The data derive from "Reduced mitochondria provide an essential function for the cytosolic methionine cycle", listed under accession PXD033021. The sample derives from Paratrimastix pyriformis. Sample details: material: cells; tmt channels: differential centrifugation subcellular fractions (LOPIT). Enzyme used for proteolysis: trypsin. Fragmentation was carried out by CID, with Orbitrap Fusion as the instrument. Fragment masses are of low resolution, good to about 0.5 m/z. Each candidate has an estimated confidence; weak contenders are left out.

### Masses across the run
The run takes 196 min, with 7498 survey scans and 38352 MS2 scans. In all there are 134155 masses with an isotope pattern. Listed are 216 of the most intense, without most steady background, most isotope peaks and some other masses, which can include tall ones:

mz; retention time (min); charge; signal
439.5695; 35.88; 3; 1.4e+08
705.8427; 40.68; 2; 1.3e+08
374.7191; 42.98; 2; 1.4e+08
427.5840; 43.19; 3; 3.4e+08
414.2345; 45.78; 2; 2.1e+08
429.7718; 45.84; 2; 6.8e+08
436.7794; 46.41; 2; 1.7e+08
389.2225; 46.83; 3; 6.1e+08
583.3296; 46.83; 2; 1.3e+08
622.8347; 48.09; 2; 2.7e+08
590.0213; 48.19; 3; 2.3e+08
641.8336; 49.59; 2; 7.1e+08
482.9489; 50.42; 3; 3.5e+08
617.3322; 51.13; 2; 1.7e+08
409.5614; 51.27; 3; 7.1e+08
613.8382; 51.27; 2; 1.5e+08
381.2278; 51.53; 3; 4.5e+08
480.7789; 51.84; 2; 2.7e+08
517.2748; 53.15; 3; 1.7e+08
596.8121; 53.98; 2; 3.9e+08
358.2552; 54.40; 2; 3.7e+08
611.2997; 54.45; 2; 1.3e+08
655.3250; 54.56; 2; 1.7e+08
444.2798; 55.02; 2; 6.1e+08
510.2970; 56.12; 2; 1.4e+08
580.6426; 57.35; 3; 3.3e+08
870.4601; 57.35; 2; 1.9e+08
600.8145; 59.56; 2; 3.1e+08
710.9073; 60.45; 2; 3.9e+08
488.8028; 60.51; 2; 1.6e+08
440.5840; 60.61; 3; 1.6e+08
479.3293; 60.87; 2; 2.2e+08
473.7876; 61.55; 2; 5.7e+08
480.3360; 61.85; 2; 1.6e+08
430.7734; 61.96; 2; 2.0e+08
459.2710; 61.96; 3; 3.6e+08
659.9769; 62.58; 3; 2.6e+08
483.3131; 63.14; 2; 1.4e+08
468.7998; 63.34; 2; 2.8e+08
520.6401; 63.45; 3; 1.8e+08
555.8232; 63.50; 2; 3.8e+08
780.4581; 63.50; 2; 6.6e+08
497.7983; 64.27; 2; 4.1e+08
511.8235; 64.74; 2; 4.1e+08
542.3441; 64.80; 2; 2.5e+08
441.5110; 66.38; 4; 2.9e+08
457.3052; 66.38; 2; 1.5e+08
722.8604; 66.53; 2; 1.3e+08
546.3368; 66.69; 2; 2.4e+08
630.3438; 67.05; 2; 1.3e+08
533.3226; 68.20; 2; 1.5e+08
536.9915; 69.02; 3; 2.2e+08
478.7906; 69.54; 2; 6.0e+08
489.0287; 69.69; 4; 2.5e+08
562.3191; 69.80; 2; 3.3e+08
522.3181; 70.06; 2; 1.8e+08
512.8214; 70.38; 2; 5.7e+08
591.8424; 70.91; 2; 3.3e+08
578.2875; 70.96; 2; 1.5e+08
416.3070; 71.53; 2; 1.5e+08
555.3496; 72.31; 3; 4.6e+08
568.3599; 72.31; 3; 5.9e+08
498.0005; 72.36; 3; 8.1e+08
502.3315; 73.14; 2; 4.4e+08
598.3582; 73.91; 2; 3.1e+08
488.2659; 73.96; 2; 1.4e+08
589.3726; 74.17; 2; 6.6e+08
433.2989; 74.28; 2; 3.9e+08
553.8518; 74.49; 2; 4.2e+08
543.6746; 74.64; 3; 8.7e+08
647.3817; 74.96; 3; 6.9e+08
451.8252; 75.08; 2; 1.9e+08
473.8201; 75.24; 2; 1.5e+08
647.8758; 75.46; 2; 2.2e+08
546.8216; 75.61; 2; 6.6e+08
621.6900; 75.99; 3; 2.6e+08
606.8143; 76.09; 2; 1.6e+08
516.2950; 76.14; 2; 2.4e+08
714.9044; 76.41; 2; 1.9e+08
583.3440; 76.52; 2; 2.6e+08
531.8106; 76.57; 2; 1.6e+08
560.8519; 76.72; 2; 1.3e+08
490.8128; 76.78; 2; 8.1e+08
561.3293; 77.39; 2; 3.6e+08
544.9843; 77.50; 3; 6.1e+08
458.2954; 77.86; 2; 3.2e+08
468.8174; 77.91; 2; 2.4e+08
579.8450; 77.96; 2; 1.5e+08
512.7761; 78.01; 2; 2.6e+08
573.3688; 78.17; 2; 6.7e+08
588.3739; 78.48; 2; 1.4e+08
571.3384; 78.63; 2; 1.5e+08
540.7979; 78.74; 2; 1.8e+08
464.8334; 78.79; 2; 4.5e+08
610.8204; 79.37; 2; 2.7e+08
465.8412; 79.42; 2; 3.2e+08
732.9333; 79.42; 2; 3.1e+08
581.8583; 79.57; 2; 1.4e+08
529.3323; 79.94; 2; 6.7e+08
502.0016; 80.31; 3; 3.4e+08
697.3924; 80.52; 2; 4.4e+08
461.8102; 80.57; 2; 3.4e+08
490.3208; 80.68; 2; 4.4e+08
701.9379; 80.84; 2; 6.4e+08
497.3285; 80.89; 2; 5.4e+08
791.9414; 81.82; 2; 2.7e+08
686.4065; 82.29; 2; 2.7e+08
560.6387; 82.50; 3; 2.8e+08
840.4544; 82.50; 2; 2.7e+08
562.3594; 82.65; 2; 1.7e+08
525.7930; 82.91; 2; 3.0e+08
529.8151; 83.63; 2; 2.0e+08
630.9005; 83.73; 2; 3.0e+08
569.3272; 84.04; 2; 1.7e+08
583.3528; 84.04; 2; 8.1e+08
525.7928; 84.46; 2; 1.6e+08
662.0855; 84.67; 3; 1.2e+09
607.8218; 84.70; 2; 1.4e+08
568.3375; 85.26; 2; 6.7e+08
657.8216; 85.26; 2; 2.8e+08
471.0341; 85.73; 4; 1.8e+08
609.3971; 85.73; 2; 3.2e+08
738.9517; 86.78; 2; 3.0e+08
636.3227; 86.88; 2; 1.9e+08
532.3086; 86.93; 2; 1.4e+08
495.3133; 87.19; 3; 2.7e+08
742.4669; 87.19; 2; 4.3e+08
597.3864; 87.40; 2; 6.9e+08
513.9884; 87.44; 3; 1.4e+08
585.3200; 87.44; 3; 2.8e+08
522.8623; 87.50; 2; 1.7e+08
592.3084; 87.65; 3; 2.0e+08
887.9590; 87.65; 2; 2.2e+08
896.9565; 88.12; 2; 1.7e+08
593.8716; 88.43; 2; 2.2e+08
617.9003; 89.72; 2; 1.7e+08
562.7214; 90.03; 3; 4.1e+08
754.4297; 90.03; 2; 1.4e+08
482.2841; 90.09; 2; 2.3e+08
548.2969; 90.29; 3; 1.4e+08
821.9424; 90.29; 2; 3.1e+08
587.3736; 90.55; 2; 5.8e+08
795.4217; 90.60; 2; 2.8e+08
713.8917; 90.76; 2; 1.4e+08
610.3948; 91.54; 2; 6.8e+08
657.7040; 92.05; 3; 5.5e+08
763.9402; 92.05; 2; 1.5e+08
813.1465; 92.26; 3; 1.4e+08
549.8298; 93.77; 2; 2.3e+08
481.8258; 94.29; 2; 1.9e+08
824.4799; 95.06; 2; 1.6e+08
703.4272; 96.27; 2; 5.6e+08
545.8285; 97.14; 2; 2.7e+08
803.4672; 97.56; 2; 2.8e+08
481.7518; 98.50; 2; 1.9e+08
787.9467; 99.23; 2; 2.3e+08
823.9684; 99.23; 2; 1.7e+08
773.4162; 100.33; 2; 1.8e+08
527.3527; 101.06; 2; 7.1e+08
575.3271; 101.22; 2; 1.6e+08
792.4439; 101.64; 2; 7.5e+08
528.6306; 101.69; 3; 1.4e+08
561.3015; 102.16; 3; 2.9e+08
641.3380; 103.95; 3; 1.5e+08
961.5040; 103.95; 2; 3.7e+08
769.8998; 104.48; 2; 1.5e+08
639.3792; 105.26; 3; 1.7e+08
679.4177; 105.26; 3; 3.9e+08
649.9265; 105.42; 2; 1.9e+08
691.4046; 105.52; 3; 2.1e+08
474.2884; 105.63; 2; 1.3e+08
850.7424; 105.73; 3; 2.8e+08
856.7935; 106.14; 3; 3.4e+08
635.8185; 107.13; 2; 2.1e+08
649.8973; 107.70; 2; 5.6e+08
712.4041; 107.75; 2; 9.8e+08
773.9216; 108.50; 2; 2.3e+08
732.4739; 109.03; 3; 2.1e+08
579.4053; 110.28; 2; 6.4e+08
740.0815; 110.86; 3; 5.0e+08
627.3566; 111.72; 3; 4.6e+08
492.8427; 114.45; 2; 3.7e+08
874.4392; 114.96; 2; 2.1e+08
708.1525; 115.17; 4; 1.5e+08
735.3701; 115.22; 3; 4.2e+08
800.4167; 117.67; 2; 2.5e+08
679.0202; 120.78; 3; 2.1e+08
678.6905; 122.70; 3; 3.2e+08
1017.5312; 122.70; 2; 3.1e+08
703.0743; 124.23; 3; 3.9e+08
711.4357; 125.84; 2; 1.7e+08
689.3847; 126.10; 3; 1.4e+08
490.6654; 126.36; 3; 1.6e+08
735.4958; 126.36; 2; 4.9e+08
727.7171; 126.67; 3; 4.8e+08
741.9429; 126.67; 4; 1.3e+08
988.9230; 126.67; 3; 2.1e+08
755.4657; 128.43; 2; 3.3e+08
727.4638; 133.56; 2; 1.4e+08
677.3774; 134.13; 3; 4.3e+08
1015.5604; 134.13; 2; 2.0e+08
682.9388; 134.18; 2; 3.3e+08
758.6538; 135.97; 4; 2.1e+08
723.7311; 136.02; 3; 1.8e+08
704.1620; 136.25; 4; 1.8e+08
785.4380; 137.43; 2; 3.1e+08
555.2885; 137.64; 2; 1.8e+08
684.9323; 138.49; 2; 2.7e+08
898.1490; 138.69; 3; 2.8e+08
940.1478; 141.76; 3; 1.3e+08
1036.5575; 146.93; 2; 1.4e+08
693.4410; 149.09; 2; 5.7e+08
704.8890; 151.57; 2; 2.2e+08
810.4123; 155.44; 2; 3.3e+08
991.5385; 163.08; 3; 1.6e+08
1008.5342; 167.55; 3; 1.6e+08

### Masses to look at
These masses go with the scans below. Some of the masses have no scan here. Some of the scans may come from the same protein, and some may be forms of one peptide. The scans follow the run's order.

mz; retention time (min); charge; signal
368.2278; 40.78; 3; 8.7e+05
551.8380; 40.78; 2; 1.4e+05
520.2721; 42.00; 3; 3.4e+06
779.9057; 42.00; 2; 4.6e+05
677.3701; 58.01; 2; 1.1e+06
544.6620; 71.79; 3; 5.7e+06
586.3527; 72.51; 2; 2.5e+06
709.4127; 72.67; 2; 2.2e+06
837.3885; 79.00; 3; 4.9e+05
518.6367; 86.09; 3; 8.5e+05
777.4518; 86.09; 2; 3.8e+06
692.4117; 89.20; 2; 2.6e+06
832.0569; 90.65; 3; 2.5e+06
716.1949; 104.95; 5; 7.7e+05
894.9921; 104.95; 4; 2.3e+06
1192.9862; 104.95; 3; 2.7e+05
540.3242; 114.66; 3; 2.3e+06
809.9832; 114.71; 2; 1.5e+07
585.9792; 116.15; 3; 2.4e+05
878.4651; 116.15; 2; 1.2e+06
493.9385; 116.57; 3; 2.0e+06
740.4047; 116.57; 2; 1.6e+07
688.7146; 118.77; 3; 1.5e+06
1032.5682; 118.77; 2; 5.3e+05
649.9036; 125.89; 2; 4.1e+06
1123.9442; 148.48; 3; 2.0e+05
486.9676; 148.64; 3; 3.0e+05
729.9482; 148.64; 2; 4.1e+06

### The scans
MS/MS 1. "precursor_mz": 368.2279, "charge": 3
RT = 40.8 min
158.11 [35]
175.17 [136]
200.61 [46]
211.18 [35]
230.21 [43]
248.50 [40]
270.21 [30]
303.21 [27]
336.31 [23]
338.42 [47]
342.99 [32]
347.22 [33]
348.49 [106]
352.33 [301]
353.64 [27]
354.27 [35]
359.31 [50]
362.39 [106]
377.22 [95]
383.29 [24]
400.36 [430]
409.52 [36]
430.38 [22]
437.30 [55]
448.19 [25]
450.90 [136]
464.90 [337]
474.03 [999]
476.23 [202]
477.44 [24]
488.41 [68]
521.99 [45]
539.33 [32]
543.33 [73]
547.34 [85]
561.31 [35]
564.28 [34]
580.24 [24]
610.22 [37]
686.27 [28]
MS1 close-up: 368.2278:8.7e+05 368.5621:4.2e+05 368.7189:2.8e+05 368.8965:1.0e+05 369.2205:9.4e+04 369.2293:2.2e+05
Assignment: [+229.1629]-FVARPQR
Reliability: very high
Protein: U3 small nucleolar RNA-associated protein 5 (PAPYR_4432, A0ABQ8UPP3)
Assigned peaks: 175.17 = y1 | 303.21 = y2 | 400.36 = y3 | 377.22 = b1 | 476.23 = b2 | 547.34 = b3 | 352.33 = b4++ | 464.90 = b6++ | 158.11 = y1-NH3 | 362.39 = prec-H2O+++

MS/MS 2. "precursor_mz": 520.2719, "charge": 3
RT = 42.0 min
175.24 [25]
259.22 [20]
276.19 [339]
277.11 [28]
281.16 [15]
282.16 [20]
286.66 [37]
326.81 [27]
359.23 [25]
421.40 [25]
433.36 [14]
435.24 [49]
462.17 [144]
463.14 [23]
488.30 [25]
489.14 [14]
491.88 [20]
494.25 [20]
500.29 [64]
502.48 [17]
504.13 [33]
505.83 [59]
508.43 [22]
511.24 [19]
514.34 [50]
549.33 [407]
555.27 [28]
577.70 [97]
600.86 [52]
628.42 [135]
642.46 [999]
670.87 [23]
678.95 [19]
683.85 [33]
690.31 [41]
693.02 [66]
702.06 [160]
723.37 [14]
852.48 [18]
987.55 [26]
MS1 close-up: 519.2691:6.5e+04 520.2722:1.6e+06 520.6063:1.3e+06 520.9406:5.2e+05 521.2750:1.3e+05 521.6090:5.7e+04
Assignment: [+229.1629]-EGRPAELDGETR
Reliability: very high
Protein: WASH complex subunit 5 (PAPYR_7328, A0ABQ8UDC0)
Assigned peaks: 175.24 = y1 | 276.19 = y2 | 462.17 = y4 | 690.31 = y6 | 987.55 = y9 | 600.86 = y11++ | 359.23 = b1 | 286.66 = b3++ | 435.24 = b6++ | 549.33 = b8++ | 577.70 = b9++ | 642.46 = b10++ | 693.02 = b11++ | 259.22 = y2-NH3 | 555.27 = b3-NH3 | 683.85 = b11-H2O++ | 463.14 = y4 isotope

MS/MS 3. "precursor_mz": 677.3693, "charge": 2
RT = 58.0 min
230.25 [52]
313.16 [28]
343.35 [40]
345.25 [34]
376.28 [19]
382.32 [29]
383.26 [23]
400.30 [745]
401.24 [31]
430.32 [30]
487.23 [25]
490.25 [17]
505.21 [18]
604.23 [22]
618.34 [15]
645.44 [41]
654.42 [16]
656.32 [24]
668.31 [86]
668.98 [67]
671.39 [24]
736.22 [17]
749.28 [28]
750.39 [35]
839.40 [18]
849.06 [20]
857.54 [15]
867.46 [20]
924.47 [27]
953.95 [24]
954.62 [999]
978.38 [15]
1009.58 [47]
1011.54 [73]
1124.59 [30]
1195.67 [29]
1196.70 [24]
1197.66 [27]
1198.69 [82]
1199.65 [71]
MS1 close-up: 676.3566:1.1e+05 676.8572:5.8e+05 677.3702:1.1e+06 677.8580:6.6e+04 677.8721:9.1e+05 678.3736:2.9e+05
Assignment: [+229.1629]-ISGPSPADPQR
Reliability: high
Protein: Vacuolar protein sorting-associated protein 4A (PAPYR_3255, A0ABQ8UQ55)
Assigned peaks: 400.30 = y3 | 924.47 = y9 | 1011.54 = y10 | 343.35 = b1 | 430.32 = b2 | 487.23 = b3 | 671.39 = b5 | 954.62 = b8 | 382.32 = y3-H2O | 750.39 = b6-H2O | 668.31 = prec-H2O++ | 401.24 = y3 isotope

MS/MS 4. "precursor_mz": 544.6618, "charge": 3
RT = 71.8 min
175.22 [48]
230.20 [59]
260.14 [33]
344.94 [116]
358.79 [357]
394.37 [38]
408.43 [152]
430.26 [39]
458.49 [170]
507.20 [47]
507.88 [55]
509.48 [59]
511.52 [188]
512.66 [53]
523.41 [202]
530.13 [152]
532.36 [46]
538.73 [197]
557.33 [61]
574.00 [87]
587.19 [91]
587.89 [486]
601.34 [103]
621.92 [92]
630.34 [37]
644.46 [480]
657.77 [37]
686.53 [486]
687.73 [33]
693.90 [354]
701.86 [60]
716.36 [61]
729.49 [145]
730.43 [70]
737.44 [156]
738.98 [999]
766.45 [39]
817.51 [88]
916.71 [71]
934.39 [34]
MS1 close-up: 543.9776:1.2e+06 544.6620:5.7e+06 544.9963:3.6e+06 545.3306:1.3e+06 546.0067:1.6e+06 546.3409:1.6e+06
Assignment: [+229.1629]-LDEEVTAIK[+229.1629]R
Reliability: moderate
Protein: TRAF-type domain-containing protein (PAPYR_8120, A0ABQ8UE37), if the peptide is right
Assigned peaks: 175.22 = y1 | 532.36 = y2 | 817.51 = y5 | 523.41 = y7++ | 587.89 = y8++ | 587.19 = b3 | 408.43 = b5++ | 729.49 = b9++ | 430.26 = a2 | 358.79 = y4++ or b4++ | 538.73 = prec-H2O+++

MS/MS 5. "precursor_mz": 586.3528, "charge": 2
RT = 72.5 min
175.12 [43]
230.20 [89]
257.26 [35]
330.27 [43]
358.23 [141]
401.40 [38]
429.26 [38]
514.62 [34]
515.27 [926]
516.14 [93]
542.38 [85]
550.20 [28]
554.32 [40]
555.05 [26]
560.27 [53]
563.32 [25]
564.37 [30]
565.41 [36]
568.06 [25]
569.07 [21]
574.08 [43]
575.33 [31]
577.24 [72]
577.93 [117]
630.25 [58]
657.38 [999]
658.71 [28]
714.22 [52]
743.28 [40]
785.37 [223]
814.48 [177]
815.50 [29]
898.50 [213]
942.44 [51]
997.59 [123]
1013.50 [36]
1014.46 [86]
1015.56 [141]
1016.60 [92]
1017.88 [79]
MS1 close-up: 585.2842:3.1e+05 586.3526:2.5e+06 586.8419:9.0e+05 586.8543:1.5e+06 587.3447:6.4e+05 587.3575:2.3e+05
Assignment: [+229.1629]-QALDGAIVR
Reliability: very high
Protein: Vacuolar protein sorting-associated protein 4A (PAPYR_3255, A0ABQ8UQ55)
Assigned peaks: 175.12 = y1 | 515.27 = y5 | 630.25 = y6 | 743.28 = y7 | 814.48 = y8 | 358.23 = b1 | 429.26 = b2 | 542.38 = b3 | 657.38 = b4 | 785.37 = b6 | 898.50 = b7 | 997.59 = b8 | 330.27 = a1 | 401.40 = a2 | 516.14 = y5 isotope | 815.50 = y8 isotope

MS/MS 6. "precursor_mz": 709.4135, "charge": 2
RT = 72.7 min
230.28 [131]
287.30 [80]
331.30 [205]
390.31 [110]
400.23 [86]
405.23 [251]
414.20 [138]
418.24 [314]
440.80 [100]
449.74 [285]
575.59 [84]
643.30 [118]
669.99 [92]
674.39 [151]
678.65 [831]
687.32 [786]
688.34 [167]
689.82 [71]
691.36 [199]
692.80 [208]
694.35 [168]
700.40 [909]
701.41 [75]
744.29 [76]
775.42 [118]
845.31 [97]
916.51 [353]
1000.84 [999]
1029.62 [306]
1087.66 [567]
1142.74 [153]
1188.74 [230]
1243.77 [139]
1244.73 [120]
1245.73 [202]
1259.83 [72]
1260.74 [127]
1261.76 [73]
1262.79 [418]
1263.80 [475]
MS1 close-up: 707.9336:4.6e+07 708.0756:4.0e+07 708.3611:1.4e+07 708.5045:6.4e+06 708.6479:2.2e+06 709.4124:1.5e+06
Assignment: [+229.1629]-TSPQTTALLTR
Reliability: very high
Protein: Lariat debranching enzyme (PAPYR_2422, A0ABQ8UQE0)
Assigned peaks: 287.30 = y5++ | 674.39 = y6 | 775.42 = y7 | 1000.84 = y9 | 1087.66 = y10 | 331.30 = b1 | 418.24 = b2 | 643.30 = b4 | 744.29 = b5 | 916.51 = b7 | 1029.62 = b8 | 1142.74 = b9 | 1243.77 = b10 | 400.23 = b2-H2O | 390.31 = a2 | 700.40 = prec-H2O++ | 1244.73 = b10 isotope

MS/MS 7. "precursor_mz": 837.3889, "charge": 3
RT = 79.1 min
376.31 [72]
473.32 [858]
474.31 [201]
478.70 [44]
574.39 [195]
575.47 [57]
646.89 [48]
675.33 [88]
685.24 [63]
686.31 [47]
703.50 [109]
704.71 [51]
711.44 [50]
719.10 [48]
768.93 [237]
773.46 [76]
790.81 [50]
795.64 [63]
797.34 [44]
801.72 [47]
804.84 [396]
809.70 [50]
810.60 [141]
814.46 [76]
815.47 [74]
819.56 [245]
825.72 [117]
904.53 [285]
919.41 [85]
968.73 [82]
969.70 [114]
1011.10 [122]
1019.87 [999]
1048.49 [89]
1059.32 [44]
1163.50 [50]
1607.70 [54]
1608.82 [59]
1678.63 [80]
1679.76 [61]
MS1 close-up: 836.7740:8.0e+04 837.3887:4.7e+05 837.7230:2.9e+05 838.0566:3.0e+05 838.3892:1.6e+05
Assignment: [+229.1629]-QM[+15.9949]GLDEEDEEDAAEETPK[+229.1629]
Reliability: very high
Protein: U3 small nucleolar RNA-associated protein 5 (PAPYR_4432, A0ABQ8UPP3)
Assigned peaks: 376.31 = y1 | 473.32 = y2 | 574.39 = y3 | 703.50 = y4 | 675.33 = b4 | 919.41 = b6 | 1048.49 = b7 | 1163.50 = b8 | 646.89 = b9++ | 711.44 = b10++ | 768.93 = b11++ | 1607.70 = b12 | 1678.63 = b13 | 904.53 = b14++ | 968.73 = b15++ | 1019.87 = b16++ | 814.46 = y5-H2O | 773.46 = b5-NH3 | 474.31 = y2 isotope | 575.47 = y3 isotope | 1608.82 = b12 isotope | 1679.76 = b13 isotope

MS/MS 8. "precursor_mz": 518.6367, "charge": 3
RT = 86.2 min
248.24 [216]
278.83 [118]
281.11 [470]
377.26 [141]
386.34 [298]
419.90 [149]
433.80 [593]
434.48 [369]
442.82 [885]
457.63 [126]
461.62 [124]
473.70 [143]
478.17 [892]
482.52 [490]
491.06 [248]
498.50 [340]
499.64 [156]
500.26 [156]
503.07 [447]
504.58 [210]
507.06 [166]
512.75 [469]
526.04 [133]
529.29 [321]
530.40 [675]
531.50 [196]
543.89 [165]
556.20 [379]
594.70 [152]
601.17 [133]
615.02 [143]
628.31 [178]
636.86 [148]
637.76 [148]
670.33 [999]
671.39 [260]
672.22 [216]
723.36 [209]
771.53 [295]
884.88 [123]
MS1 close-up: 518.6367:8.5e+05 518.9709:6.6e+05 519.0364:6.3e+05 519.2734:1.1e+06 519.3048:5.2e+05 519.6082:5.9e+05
Assignment: [+229.1629]-AALANTINPANVR
Reliability: high
Protein: WASH complex subunit 5 (PAPYR_7328, A0ABQ8UDC0)
Assigned peaks: 771.53 = b6 | 386.34 = b6++ | 377.26 = b6-H2O++ | 278.83 = y5++ or b4++ | 433.80 = b7-H2O++ or y8-H2O++ | 442.82 = y8++ or b7++ | 500.26 = y9++ or b8++ | 556.20 = y5 or b4 | 670.33 = y6 or b5 | 512.75 = prec-H2O+++

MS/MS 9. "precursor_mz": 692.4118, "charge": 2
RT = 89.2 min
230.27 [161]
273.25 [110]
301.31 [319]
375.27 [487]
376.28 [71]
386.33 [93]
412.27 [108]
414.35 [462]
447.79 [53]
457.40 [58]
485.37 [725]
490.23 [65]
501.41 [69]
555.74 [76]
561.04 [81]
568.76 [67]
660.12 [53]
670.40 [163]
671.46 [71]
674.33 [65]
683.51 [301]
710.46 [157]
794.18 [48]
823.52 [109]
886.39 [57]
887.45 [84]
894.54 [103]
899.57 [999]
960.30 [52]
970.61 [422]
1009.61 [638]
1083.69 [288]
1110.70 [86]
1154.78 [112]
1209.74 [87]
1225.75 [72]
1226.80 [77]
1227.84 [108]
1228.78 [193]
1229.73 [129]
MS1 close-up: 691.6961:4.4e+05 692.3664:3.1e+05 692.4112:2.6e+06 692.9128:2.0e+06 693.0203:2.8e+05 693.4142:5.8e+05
Assignment: [+229.1629]-ALAPQLADTVR
Reliability: very high
Protein: WASH complex subunit 5 (PAPYR_7328, A0ABQ8UDC0)
Assigned peaks: 375.27 = y3 | 490.23 = y4 | 674.33 = y6 | 899.57 = y8 | 970.61 = y9 | 1083.69 = y10 | 301.31 = b1 | 414.35 = b2 | 485.37 = b3 | 710.46 = b5 | 823.52 = b6 | 894.54 = b7 | 1009.61 = b8 | 1110.70 = b9 | 1209.74 = b10 | 273.25 = a1 | 386.33 = a2 | 457.40 = a3 | 683.51 = prec-H2O++ | 376.28 = y3 isotope

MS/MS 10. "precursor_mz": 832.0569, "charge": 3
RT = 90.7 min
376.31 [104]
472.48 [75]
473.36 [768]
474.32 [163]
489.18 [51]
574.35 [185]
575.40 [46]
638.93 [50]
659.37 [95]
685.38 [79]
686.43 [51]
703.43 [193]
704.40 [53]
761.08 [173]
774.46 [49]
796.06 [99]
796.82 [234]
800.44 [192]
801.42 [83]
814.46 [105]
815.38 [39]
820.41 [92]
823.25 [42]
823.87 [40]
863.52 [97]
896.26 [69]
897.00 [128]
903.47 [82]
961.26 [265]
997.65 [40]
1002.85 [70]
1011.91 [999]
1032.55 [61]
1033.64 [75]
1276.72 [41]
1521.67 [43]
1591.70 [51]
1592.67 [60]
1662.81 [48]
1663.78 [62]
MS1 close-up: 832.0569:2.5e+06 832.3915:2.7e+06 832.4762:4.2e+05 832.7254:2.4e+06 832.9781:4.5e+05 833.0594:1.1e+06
Relative to scan 7, this peptide measures about 16.00 Da lighter. Recurring here: scan 7's y1, y2, y3 and y4. Moved by the same mass, divided by the ion's charge: scan 7's b4 to 659.37, b7 to 1032.55, b9++ to 638.93, b11++ to 761.08, b13 to 1662.81.
Assignment: [+229.1629]-QMGLDEEDEEDAAEETPK[+229.1629]
Reliability: very high
Protein: U3 small nucleolar RNA-associated protein 5 (PAPYR_4432, A0ABQ8UPP3)
Assigned peaks: 376.31 = y1 | 473.36 = y2 | 574.35 = y3 | 703.43 = y4 | 489.18 = b2 | 659.37 = b4 | 774.46 = b5 | 1032.55 = b7 | 1276.72 = b9 | 638.93 = b9++ | 761.08 = b11++ | 1662.81 = b13 | 896.26 = b14++ | 961.26 = b15++ | 1011.91 = b16++ | 685.38 = y4-H2O | 814.46 = y5-H2O | 796.06 = b12++ or y12++ | 903.47 = y6 or b6 | 474.32 = y2 isotope | 575.40 = y3 isotope | 704.40 = y4 isotope | 815.38 = y5-H2O isotope

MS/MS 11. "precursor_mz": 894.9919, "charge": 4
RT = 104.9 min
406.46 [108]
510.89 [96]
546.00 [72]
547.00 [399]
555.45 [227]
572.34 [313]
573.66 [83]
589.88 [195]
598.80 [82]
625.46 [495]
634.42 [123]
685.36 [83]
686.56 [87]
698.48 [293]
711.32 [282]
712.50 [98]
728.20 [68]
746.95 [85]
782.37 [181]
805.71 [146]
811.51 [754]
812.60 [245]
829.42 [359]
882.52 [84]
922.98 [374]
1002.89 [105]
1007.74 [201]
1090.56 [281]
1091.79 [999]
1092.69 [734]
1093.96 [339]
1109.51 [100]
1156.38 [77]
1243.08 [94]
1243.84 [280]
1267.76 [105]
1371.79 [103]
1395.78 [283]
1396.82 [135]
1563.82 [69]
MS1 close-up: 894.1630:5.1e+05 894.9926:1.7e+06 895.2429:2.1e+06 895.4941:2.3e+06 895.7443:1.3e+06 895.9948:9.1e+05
Assignment: [+229.1629]-GPQQAPTEASAQPAPEQPTVAGAAPIAPAAPVK[+229.1629]
Reliability: high
Protein: U3 small nucleolar RNA-associated protein 5 (PAPYR_4432, A0ABQ8UPP3)
Assigned peaks: 572.34 = y3 | 811.51 = y6 | 406.46 = y6++ | 882.52 = y7 | 547.00 = y9++ | 1007.74 = y19++ | 1091.79 = y21++ | 711.32 = b5 | 1109.51 = b9 | 598.80 = b10++ | 1267.76 = b11 | 634.42 = b11++ | 1395.78 = b12 | 698.48 = b12++ | 746.95 = b13++ | 1563.82 = b14 | 1243.08 = b24++ | 625.46 = y4-H2O | 555.45 = y3-NH3 or b9++ | 782.37 = b14++ or y15++ | 712.50 = b5 isotope | 812.60 = y6 isotope | 1396.82 = b12 isotope

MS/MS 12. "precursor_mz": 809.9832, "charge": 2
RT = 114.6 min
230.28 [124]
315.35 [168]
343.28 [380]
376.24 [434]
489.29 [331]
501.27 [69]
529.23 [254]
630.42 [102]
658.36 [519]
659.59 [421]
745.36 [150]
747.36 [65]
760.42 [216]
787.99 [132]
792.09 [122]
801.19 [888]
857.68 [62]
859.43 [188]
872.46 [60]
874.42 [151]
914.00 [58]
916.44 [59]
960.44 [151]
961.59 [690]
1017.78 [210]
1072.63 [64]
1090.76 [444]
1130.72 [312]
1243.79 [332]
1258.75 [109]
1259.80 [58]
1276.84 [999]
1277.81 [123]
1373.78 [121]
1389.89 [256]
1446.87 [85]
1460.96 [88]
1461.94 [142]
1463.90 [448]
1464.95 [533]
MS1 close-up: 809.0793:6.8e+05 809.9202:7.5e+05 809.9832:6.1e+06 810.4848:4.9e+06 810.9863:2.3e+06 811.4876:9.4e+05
Assignment: [+229.1629]-IWESNTGLLK[+229.1629]
Reliability: very high
Protein: U3 small nucleolar RNA-associated protein 5 (PAPYR_4432, A0ABQ8UPP3)
Assigned peaks: 376.24 = y1 | 489.29 = y2 | 760.42 = y5 | 874.42 = y6 | 961.59 = y7 | 1090.76 = y8 | 1276.84 = y9 | 343.28 = b1 | 529.23 = b2 | 658.36 = b3 | 745.36 = b4 | 859.43 = b5 | 960.44 = b6 | 1130.72 = b8 | 1243.79 = b9 | 857.68 = y6-NH3 | 1072.63 = y8-H2O | 1258.75 = y9-H2O | 315.35 = a1 | 501.27 = a2 | 630.42 = a3 | 801.19 = prec-H2O++ | 1277.81 = y9 isotope

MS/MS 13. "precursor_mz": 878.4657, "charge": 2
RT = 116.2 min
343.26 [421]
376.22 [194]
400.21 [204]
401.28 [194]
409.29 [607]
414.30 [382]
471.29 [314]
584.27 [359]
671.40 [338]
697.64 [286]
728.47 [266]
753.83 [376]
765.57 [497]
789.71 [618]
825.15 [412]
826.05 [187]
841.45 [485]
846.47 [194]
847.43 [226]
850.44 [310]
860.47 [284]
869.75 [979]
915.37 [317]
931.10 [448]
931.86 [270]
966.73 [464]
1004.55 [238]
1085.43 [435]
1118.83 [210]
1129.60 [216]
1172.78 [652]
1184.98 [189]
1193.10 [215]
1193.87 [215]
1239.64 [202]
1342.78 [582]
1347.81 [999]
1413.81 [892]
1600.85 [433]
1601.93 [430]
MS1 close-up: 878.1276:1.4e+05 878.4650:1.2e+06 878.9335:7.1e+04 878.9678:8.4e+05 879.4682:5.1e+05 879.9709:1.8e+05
Assignment: [+229.1629]-IAGLSGIYNGGDFSR
Reliability: very high
Protein: Lariat debranching enzyme (PAPYR_2422, A0ABQ8UQE0)
Assigned peaks: 409.29 = y3 | 915.37 = y8 | 1085.43 = y10 | 1172.78 = y11 | 1342.78 = y13 | 1413.81 = y14 | 343.26 = b1 | 414.30 = b2 | 471.29 = b3 | 584.27 = b4 | 671.40 = b5 | 728.47 = b6 | 841.45 = b7 | 1004.55 = b8 | 1118.83 = b9 | 1347.81 = b12 | 869.75 = prec-H2O++

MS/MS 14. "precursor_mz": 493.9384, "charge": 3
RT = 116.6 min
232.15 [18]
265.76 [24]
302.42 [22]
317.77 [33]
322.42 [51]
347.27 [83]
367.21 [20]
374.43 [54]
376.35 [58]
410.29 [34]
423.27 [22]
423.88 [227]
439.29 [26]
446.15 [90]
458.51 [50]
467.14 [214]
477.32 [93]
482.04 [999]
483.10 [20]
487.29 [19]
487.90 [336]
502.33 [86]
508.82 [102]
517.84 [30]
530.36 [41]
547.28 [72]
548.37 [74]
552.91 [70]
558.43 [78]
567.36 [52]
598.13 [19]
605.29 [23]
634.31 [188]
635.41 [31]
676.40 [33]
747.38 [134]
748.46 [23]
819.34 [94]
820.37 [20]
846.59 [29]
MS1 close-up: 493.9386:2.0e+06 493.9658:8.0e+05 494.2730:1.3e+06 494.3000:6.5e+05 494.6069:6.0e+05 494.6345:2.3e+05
Assignment: [+229.1629]-DLFAAVSTVDGR
Reliability: very high
Protein: U3 small nucleolar RNA-associated protein 5 (PAPYR_4432, A0ABQ8UPP3)
Assigned peaks: 232.15 = y2 | 347.27 = y3 | 446.15 = y4 | 547.28 = y5 | 634.31 = y6 | 317.77 = y6++ | 605.29 = b3 | 676.40 = b4 | 747.38 = b5 | 846.59 = b6 | 423.88 = b6++ | 467.14 = b7++ | 517.84 = b8++ | 567.36 = b9++ | 508.82 = b8-H2O++ | 558.43 = b9-H2O++ | 487.90 = prec-H2O+++ | 635.41 = y6 isotope | 748.46 = b5 isotope

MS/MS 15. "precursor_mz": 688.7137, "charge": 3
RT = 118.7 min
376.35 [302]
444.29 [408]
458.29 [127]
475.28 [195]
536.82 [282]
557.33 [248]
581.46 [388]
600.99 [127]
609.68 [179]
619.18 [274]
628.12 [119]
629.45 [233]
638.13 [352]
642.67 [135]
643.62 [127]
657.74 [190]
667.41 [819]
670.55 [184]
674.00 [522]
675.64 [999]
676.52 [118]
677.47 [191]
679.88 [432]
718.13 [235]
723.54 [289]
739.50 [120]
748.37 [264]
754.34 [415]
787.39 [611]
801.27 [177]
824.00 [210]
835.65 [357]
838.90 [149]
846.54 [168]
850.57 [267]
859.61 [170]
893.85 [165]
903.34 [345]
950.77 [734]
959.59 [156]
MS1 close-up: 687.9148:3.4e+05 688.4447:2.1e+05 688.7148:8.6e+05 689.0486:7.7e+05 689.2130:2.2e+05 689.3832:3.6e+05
Assignment: [+229.1629]-AGPLVPAPSAAGGAVNSASLQ
Reliability: high
Protein: U3 small nucleolar RNA-associated protein 5 (PAPYR_4432, A0ABQ8UPP3)
Assigned peaks: 619.18 = y6 | 718.13 = y7 | 846.54 = y9 | 903.34 = y10 | 667.41 = b5 | 835.65 = b7 | 581.46 = b11++ | 609.68 = b12++ | 638.13 = b13++ | 674.00 = b14++ | 723.54 = b15++ | 824.00 = b17++ | 859.61 = b18++ | 959.59 = b20++ | 536.82 = b10-H2O++ | 629.45 = b13-H2O++ | 850.57 = b18-H2O++ | 893.85 = b19-H2O++

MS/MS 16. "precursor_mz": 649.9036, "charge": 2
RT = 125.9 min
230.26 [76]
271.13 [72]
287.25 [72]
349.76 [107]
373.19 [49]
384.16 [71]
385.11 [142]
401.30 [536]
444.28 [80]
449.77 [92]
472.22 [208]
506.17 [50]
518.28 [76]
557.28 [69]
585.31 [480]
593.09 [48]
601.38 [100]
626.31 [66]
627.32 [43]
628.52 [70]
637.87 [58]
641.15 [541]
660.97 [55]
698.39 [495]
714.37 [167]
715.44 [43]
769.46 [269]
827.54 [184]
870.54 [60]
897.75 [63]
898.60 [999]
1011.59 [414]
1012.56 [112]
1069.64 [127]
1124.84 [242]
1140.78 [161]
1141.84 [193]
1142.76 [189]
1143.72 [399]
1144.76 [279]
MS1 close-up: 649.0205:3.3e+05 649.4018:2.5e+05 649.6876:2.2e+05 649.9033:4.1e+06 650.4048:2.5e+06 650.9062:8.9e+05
Assignment: [+229.1629]-GNAIIAELLR
Reliability: very high
Protein: WASH complex subunit 5 (PAPYR_7328, A0ABQ8UDC0)
Assigned peaks: 401.30 = y3 | 601.38 = y5 | 714.37 = y6 | 827.54 = y7 | 898.60 = y8 | 449.77 = y8++ | 287.25 = b1 | 472.22 = b3 | 585.31 = b4 | 698.39 = b5 | 769.46 = b6 | 1011.59 = b8 | 1124.84 = b9 | 271.13 = y2-NH3 | 384.16 = b2-NH3 | 373.19 = a2 | 444.28 = a3 | 557.28 = a4 | 870.54 = a7 | 641.15 = prec-H2O++ | 715.44 = y6 isotope

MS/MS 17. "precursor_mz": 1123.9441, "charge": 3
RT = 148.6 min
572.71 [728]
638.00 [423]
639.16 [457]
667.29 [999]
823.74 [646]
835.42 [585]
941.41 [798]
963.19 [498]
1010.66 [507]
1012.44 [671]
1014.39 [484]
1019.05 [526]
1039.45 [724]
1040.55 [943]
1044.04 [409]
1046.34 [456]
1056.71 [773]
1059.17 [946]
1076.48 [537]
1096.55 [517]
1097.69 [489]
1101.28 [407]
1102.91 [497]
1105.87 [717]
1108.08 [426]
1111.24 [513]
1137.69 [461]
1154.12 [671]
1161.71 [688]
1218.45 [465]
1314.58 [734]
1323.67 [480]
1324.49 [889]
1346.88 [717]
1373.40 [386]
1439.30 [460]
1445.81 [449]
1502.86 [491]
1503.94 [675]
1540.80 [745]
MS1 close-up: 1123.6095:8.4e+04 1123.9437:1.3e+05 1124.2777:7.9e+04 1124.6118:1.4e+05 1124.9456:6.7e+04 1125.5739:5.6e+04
Assignment: [+229.1629]-AGPLVPAPSAAGGAVNSASLQAVLVQALHSDDR with an M+1 precursor
Reliability: high
Protein: U3 small nucleolar RNA-associated protein 5 (PAPYR_4432, A0ABQ8UPP3)
Assigned peaks: 941.41 = y8 | 1040.55 = y9 | 1323.67 = y12 | 1012.44 = y19++ | 1076.48 = y21++ | 667.29 = b5 | 835.42 = b7 | 1161.71 = b11 | 1346.88 = b14 | 1445.81 = b15 | 1059.17 = b22++ | 1314.58 = b27++ | 1439.30 = b29++ | 1540.80 = b31++

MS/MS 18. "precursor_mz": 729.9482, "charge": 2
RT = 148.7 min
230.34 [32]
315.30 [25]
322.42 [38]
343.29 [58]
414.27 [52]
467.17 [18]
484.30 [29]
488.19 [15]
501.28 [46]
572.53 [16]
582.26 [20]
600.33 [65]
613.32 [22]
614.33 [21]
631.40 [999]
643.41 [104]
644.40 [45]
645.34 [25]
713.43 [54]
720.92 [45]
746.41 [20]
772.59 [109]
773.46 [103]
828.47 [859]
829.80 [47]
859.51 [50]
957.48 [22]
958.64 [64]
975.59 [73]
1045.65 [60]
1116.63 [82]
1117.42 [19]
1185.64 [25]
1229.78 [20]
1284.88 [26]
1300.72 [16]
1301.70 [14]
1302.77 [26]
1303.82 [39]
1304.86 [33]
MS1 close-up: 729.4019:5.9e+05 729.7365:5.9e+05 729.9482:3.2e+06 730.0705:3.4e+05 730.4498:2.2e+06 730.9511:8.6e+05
Assignment: [+229.1629]-LASVLDFPLVR
Reliability: very high
Protein: WASH complex subunit 5 (PAPYR_7328, A0ABQ8UDC0)
Assigned peaks: 484.30 = y4 | 631.40 = y5 | 746.41 = y6 | 859.51 = y7 | 958.64 = y8 | 1045.65 = y9 | 1116.63 = y10 | 343.29 = b1 | 414.27 = b2 | 501.28 = b3 | 600.33 = b4 | 713.43 = b5 | 828.47 = b6 | 975.59 = b7 | 1185.64 = b9 | 1284.88 = b10 | 613.32 = y5-H2O | 957.48 = b7-H2O | 315.30 = a1 | 720.92 = prec-H2O++

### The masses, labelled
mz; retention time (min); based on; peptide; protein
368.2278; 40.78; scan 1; [+229.1629]-FVARPQR; U3 small nucleolar RNA-associated protein 5 (A0ABQ8UPP3)
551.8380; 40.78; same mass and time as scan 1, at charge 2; [+229.1629]-FVARPQR; U3 small nucleolar RNA-associated protein 5 (A0ABQ8UPP3)
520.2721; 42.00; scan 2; [+229.1629]-EGRPAELDGETR; WASH complex subunit 5 (A0ABQ8UDC0)
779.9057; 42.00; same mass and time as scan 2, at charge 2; [+229.1629]-EGRPAELDGETR; WASH complex subunit 5 (A0ABQ8UDC0)
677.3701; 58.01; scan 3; [+229.1629]-ISGPSPADPQR; Vacuolar protein sorting-associated protein 4A (A0ABQ8UQ55)
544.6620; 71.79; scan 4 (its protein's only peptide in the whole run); [+229.1629]-LDEEVTAIK[+229.1629]R (uncertain); TRAF-type domain-containing protein (A0ABQ8UE37), if the peptide is right (rests on one peptide)
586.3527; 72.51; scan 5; [+229.1629]-QALDGAIVR; Vacuolar protein sorting-associated protein 4A (A0ABQ8UQ55)
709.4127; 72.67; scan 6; [+229.1629]-TSPQTTALLTR; Lariat debranching enzyme (A0ABQ8UQE0)
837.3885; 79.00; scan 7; [+229.1629]-QM[+15.9949]GLDEEDEEDAAEETPK[+229.1629]; U3 small nucleolar RNA-associated protein 5 (A0ABQ8UPP3)
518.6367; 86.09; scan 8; [+229.1629]-AALANTINPANVR; WASH complex subunit 5 (A0ABQ8UDC0)
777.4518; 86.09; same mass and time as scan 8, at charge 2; [+229.1629]-AALANTINPANVR; WASH complex subunit 5 (A0ABQ8UDC0)
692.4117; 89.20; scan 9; [+229.1629]-ALAPQLADTVR; WASH complex subunit 5 (A0ABQ8UDC0)
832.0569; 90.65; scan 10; [+229.1629]-QMGLDEEDEEDAAEETPK[+229.1629]; U3 small nucleolar RNA-associated protein 5 (A0ABQ8UPP3)
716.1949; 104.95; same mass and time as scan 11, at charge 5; [+229.1629]-GPQQAPTEASAQPAPEQPTVAGAAPIAPAAPVK[+229.1629]; U3 small nucleolar RNA-associated protein 5 (A0ABQ8UPP3)
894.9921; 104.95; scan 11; [+229.1629]-GPQQAPTEASAQPAPEQPTVAGAAPIAPAAPVK[+229.1629]; U3 small nucleolar RNA-associated protein 5 (A0ABQ8UPP3)
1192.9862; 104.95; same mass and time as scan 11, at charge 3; [+229.1629]-GPQQAPTEASAQPAPEQPTVAGAAPIAPAAPVK[+229.1629]; U3 small nucleolar RNA-associated protein 5 (A0ABQ8UPP3)
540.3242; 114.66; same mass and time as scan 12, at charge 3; [+229.1629]-IWESNTGLLK[+229.1629]; U3 small nucleolar RNA-associated protein 5 (A0ABQ8UPP3)
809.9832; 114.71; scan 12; [+229.1629]-IWESNTGLLK[+229.1629]; U3 small nucleolar RNA-associated protein 5 (A0ABQ8UPP3)
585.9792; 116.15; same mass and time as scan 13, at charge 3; [+229.1629]-IAGLSGIYNGGDFSR; Lariat debranching enzyme (A0ABQ8UQE0)
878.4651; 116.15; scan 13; [+229.1629]-IAGLSGIYNGGDFSR; Lariat debranching enzyme (A0ABQ8UQE0)
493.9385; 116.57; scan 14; [+229.1629]-DLFAAVSTVDGR; U3 small nucleolar RNA-associated protein 5 (A0ABQ8UPP3)
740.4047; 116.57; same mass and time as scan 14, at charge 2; [+229.1629]-DLFAAVSTVDGR; U3 small nucleolar RNA-associated protein 5 (A0ABQ8UPP3)
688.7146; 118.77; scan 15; [+229.1629]-AGPLVPAPSAAGGAVNSASLQ; U3 small nucleolar RNA-associated protein 5 (A0ABQ8UPP3)
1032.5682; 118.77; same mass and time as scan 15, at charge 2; [+229.1629]-AGPLVPAPSAAGGAVNSASLQ; U3 small nucleolar RNA-associated protein 5 (A0ABQ8UPP3)
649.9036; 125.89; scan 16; [+229.1629]-GNAIIAELLR; WASH complex subunit 5 (A0ABQ8UDC0)
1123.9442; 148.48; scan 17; [+229.1629]-AGPLVPAPSAAGGAVNSASLQAVLVQALHSDDR with an M+1 precursor; U3 small nucleolar RNA-associated protein 5 (A0ABQ8UPP3)
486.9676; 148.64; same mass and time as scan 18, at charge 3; [+229.1629]-LASVLDFPLVR; WASH complex subunit 5 (A0ABQ8UDC0)
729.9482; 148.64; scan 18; [+229.1629]-LASVLDFPLVR; WASH complex subunit 5 (A0ABQ8UDC0)

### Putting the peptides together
- Scans 1, 7, 10, 11, 12, 14, 15 and 17: 7 peptides of U3 small nucleolar RNA-associated protein 5 (PAPYR_4432, A0ABQ8UPP3). These scans cover residues 14-25, 28-37, 413-478, 516-522 and 809-826 of its 883 residues.
- Scans 2, 8, 9, 16 and 18: 5 peptides of WASH complex subunit 5 (PAPYR_7328, A0ABQ8UDC0). These scans cover residues 21-30, 310-322, 577-587, 892-902 and 1168-1179 of its 1213 residues.
- Scans 3 and 5: 2 peptides of Vacuolar protein sorting-associated protein 4A (PAPYR_3255, A0ABQ8UQ55). These scans cover residues 112-120 and 358-368 of its 437 residues.
- Scans 6 and 13: 2 peptides of Lariat debranching enzyme (PAPYR_2422, A0ABQ8UQE0). These scans cover residues 121-135 and 393-403 of its 865 residues.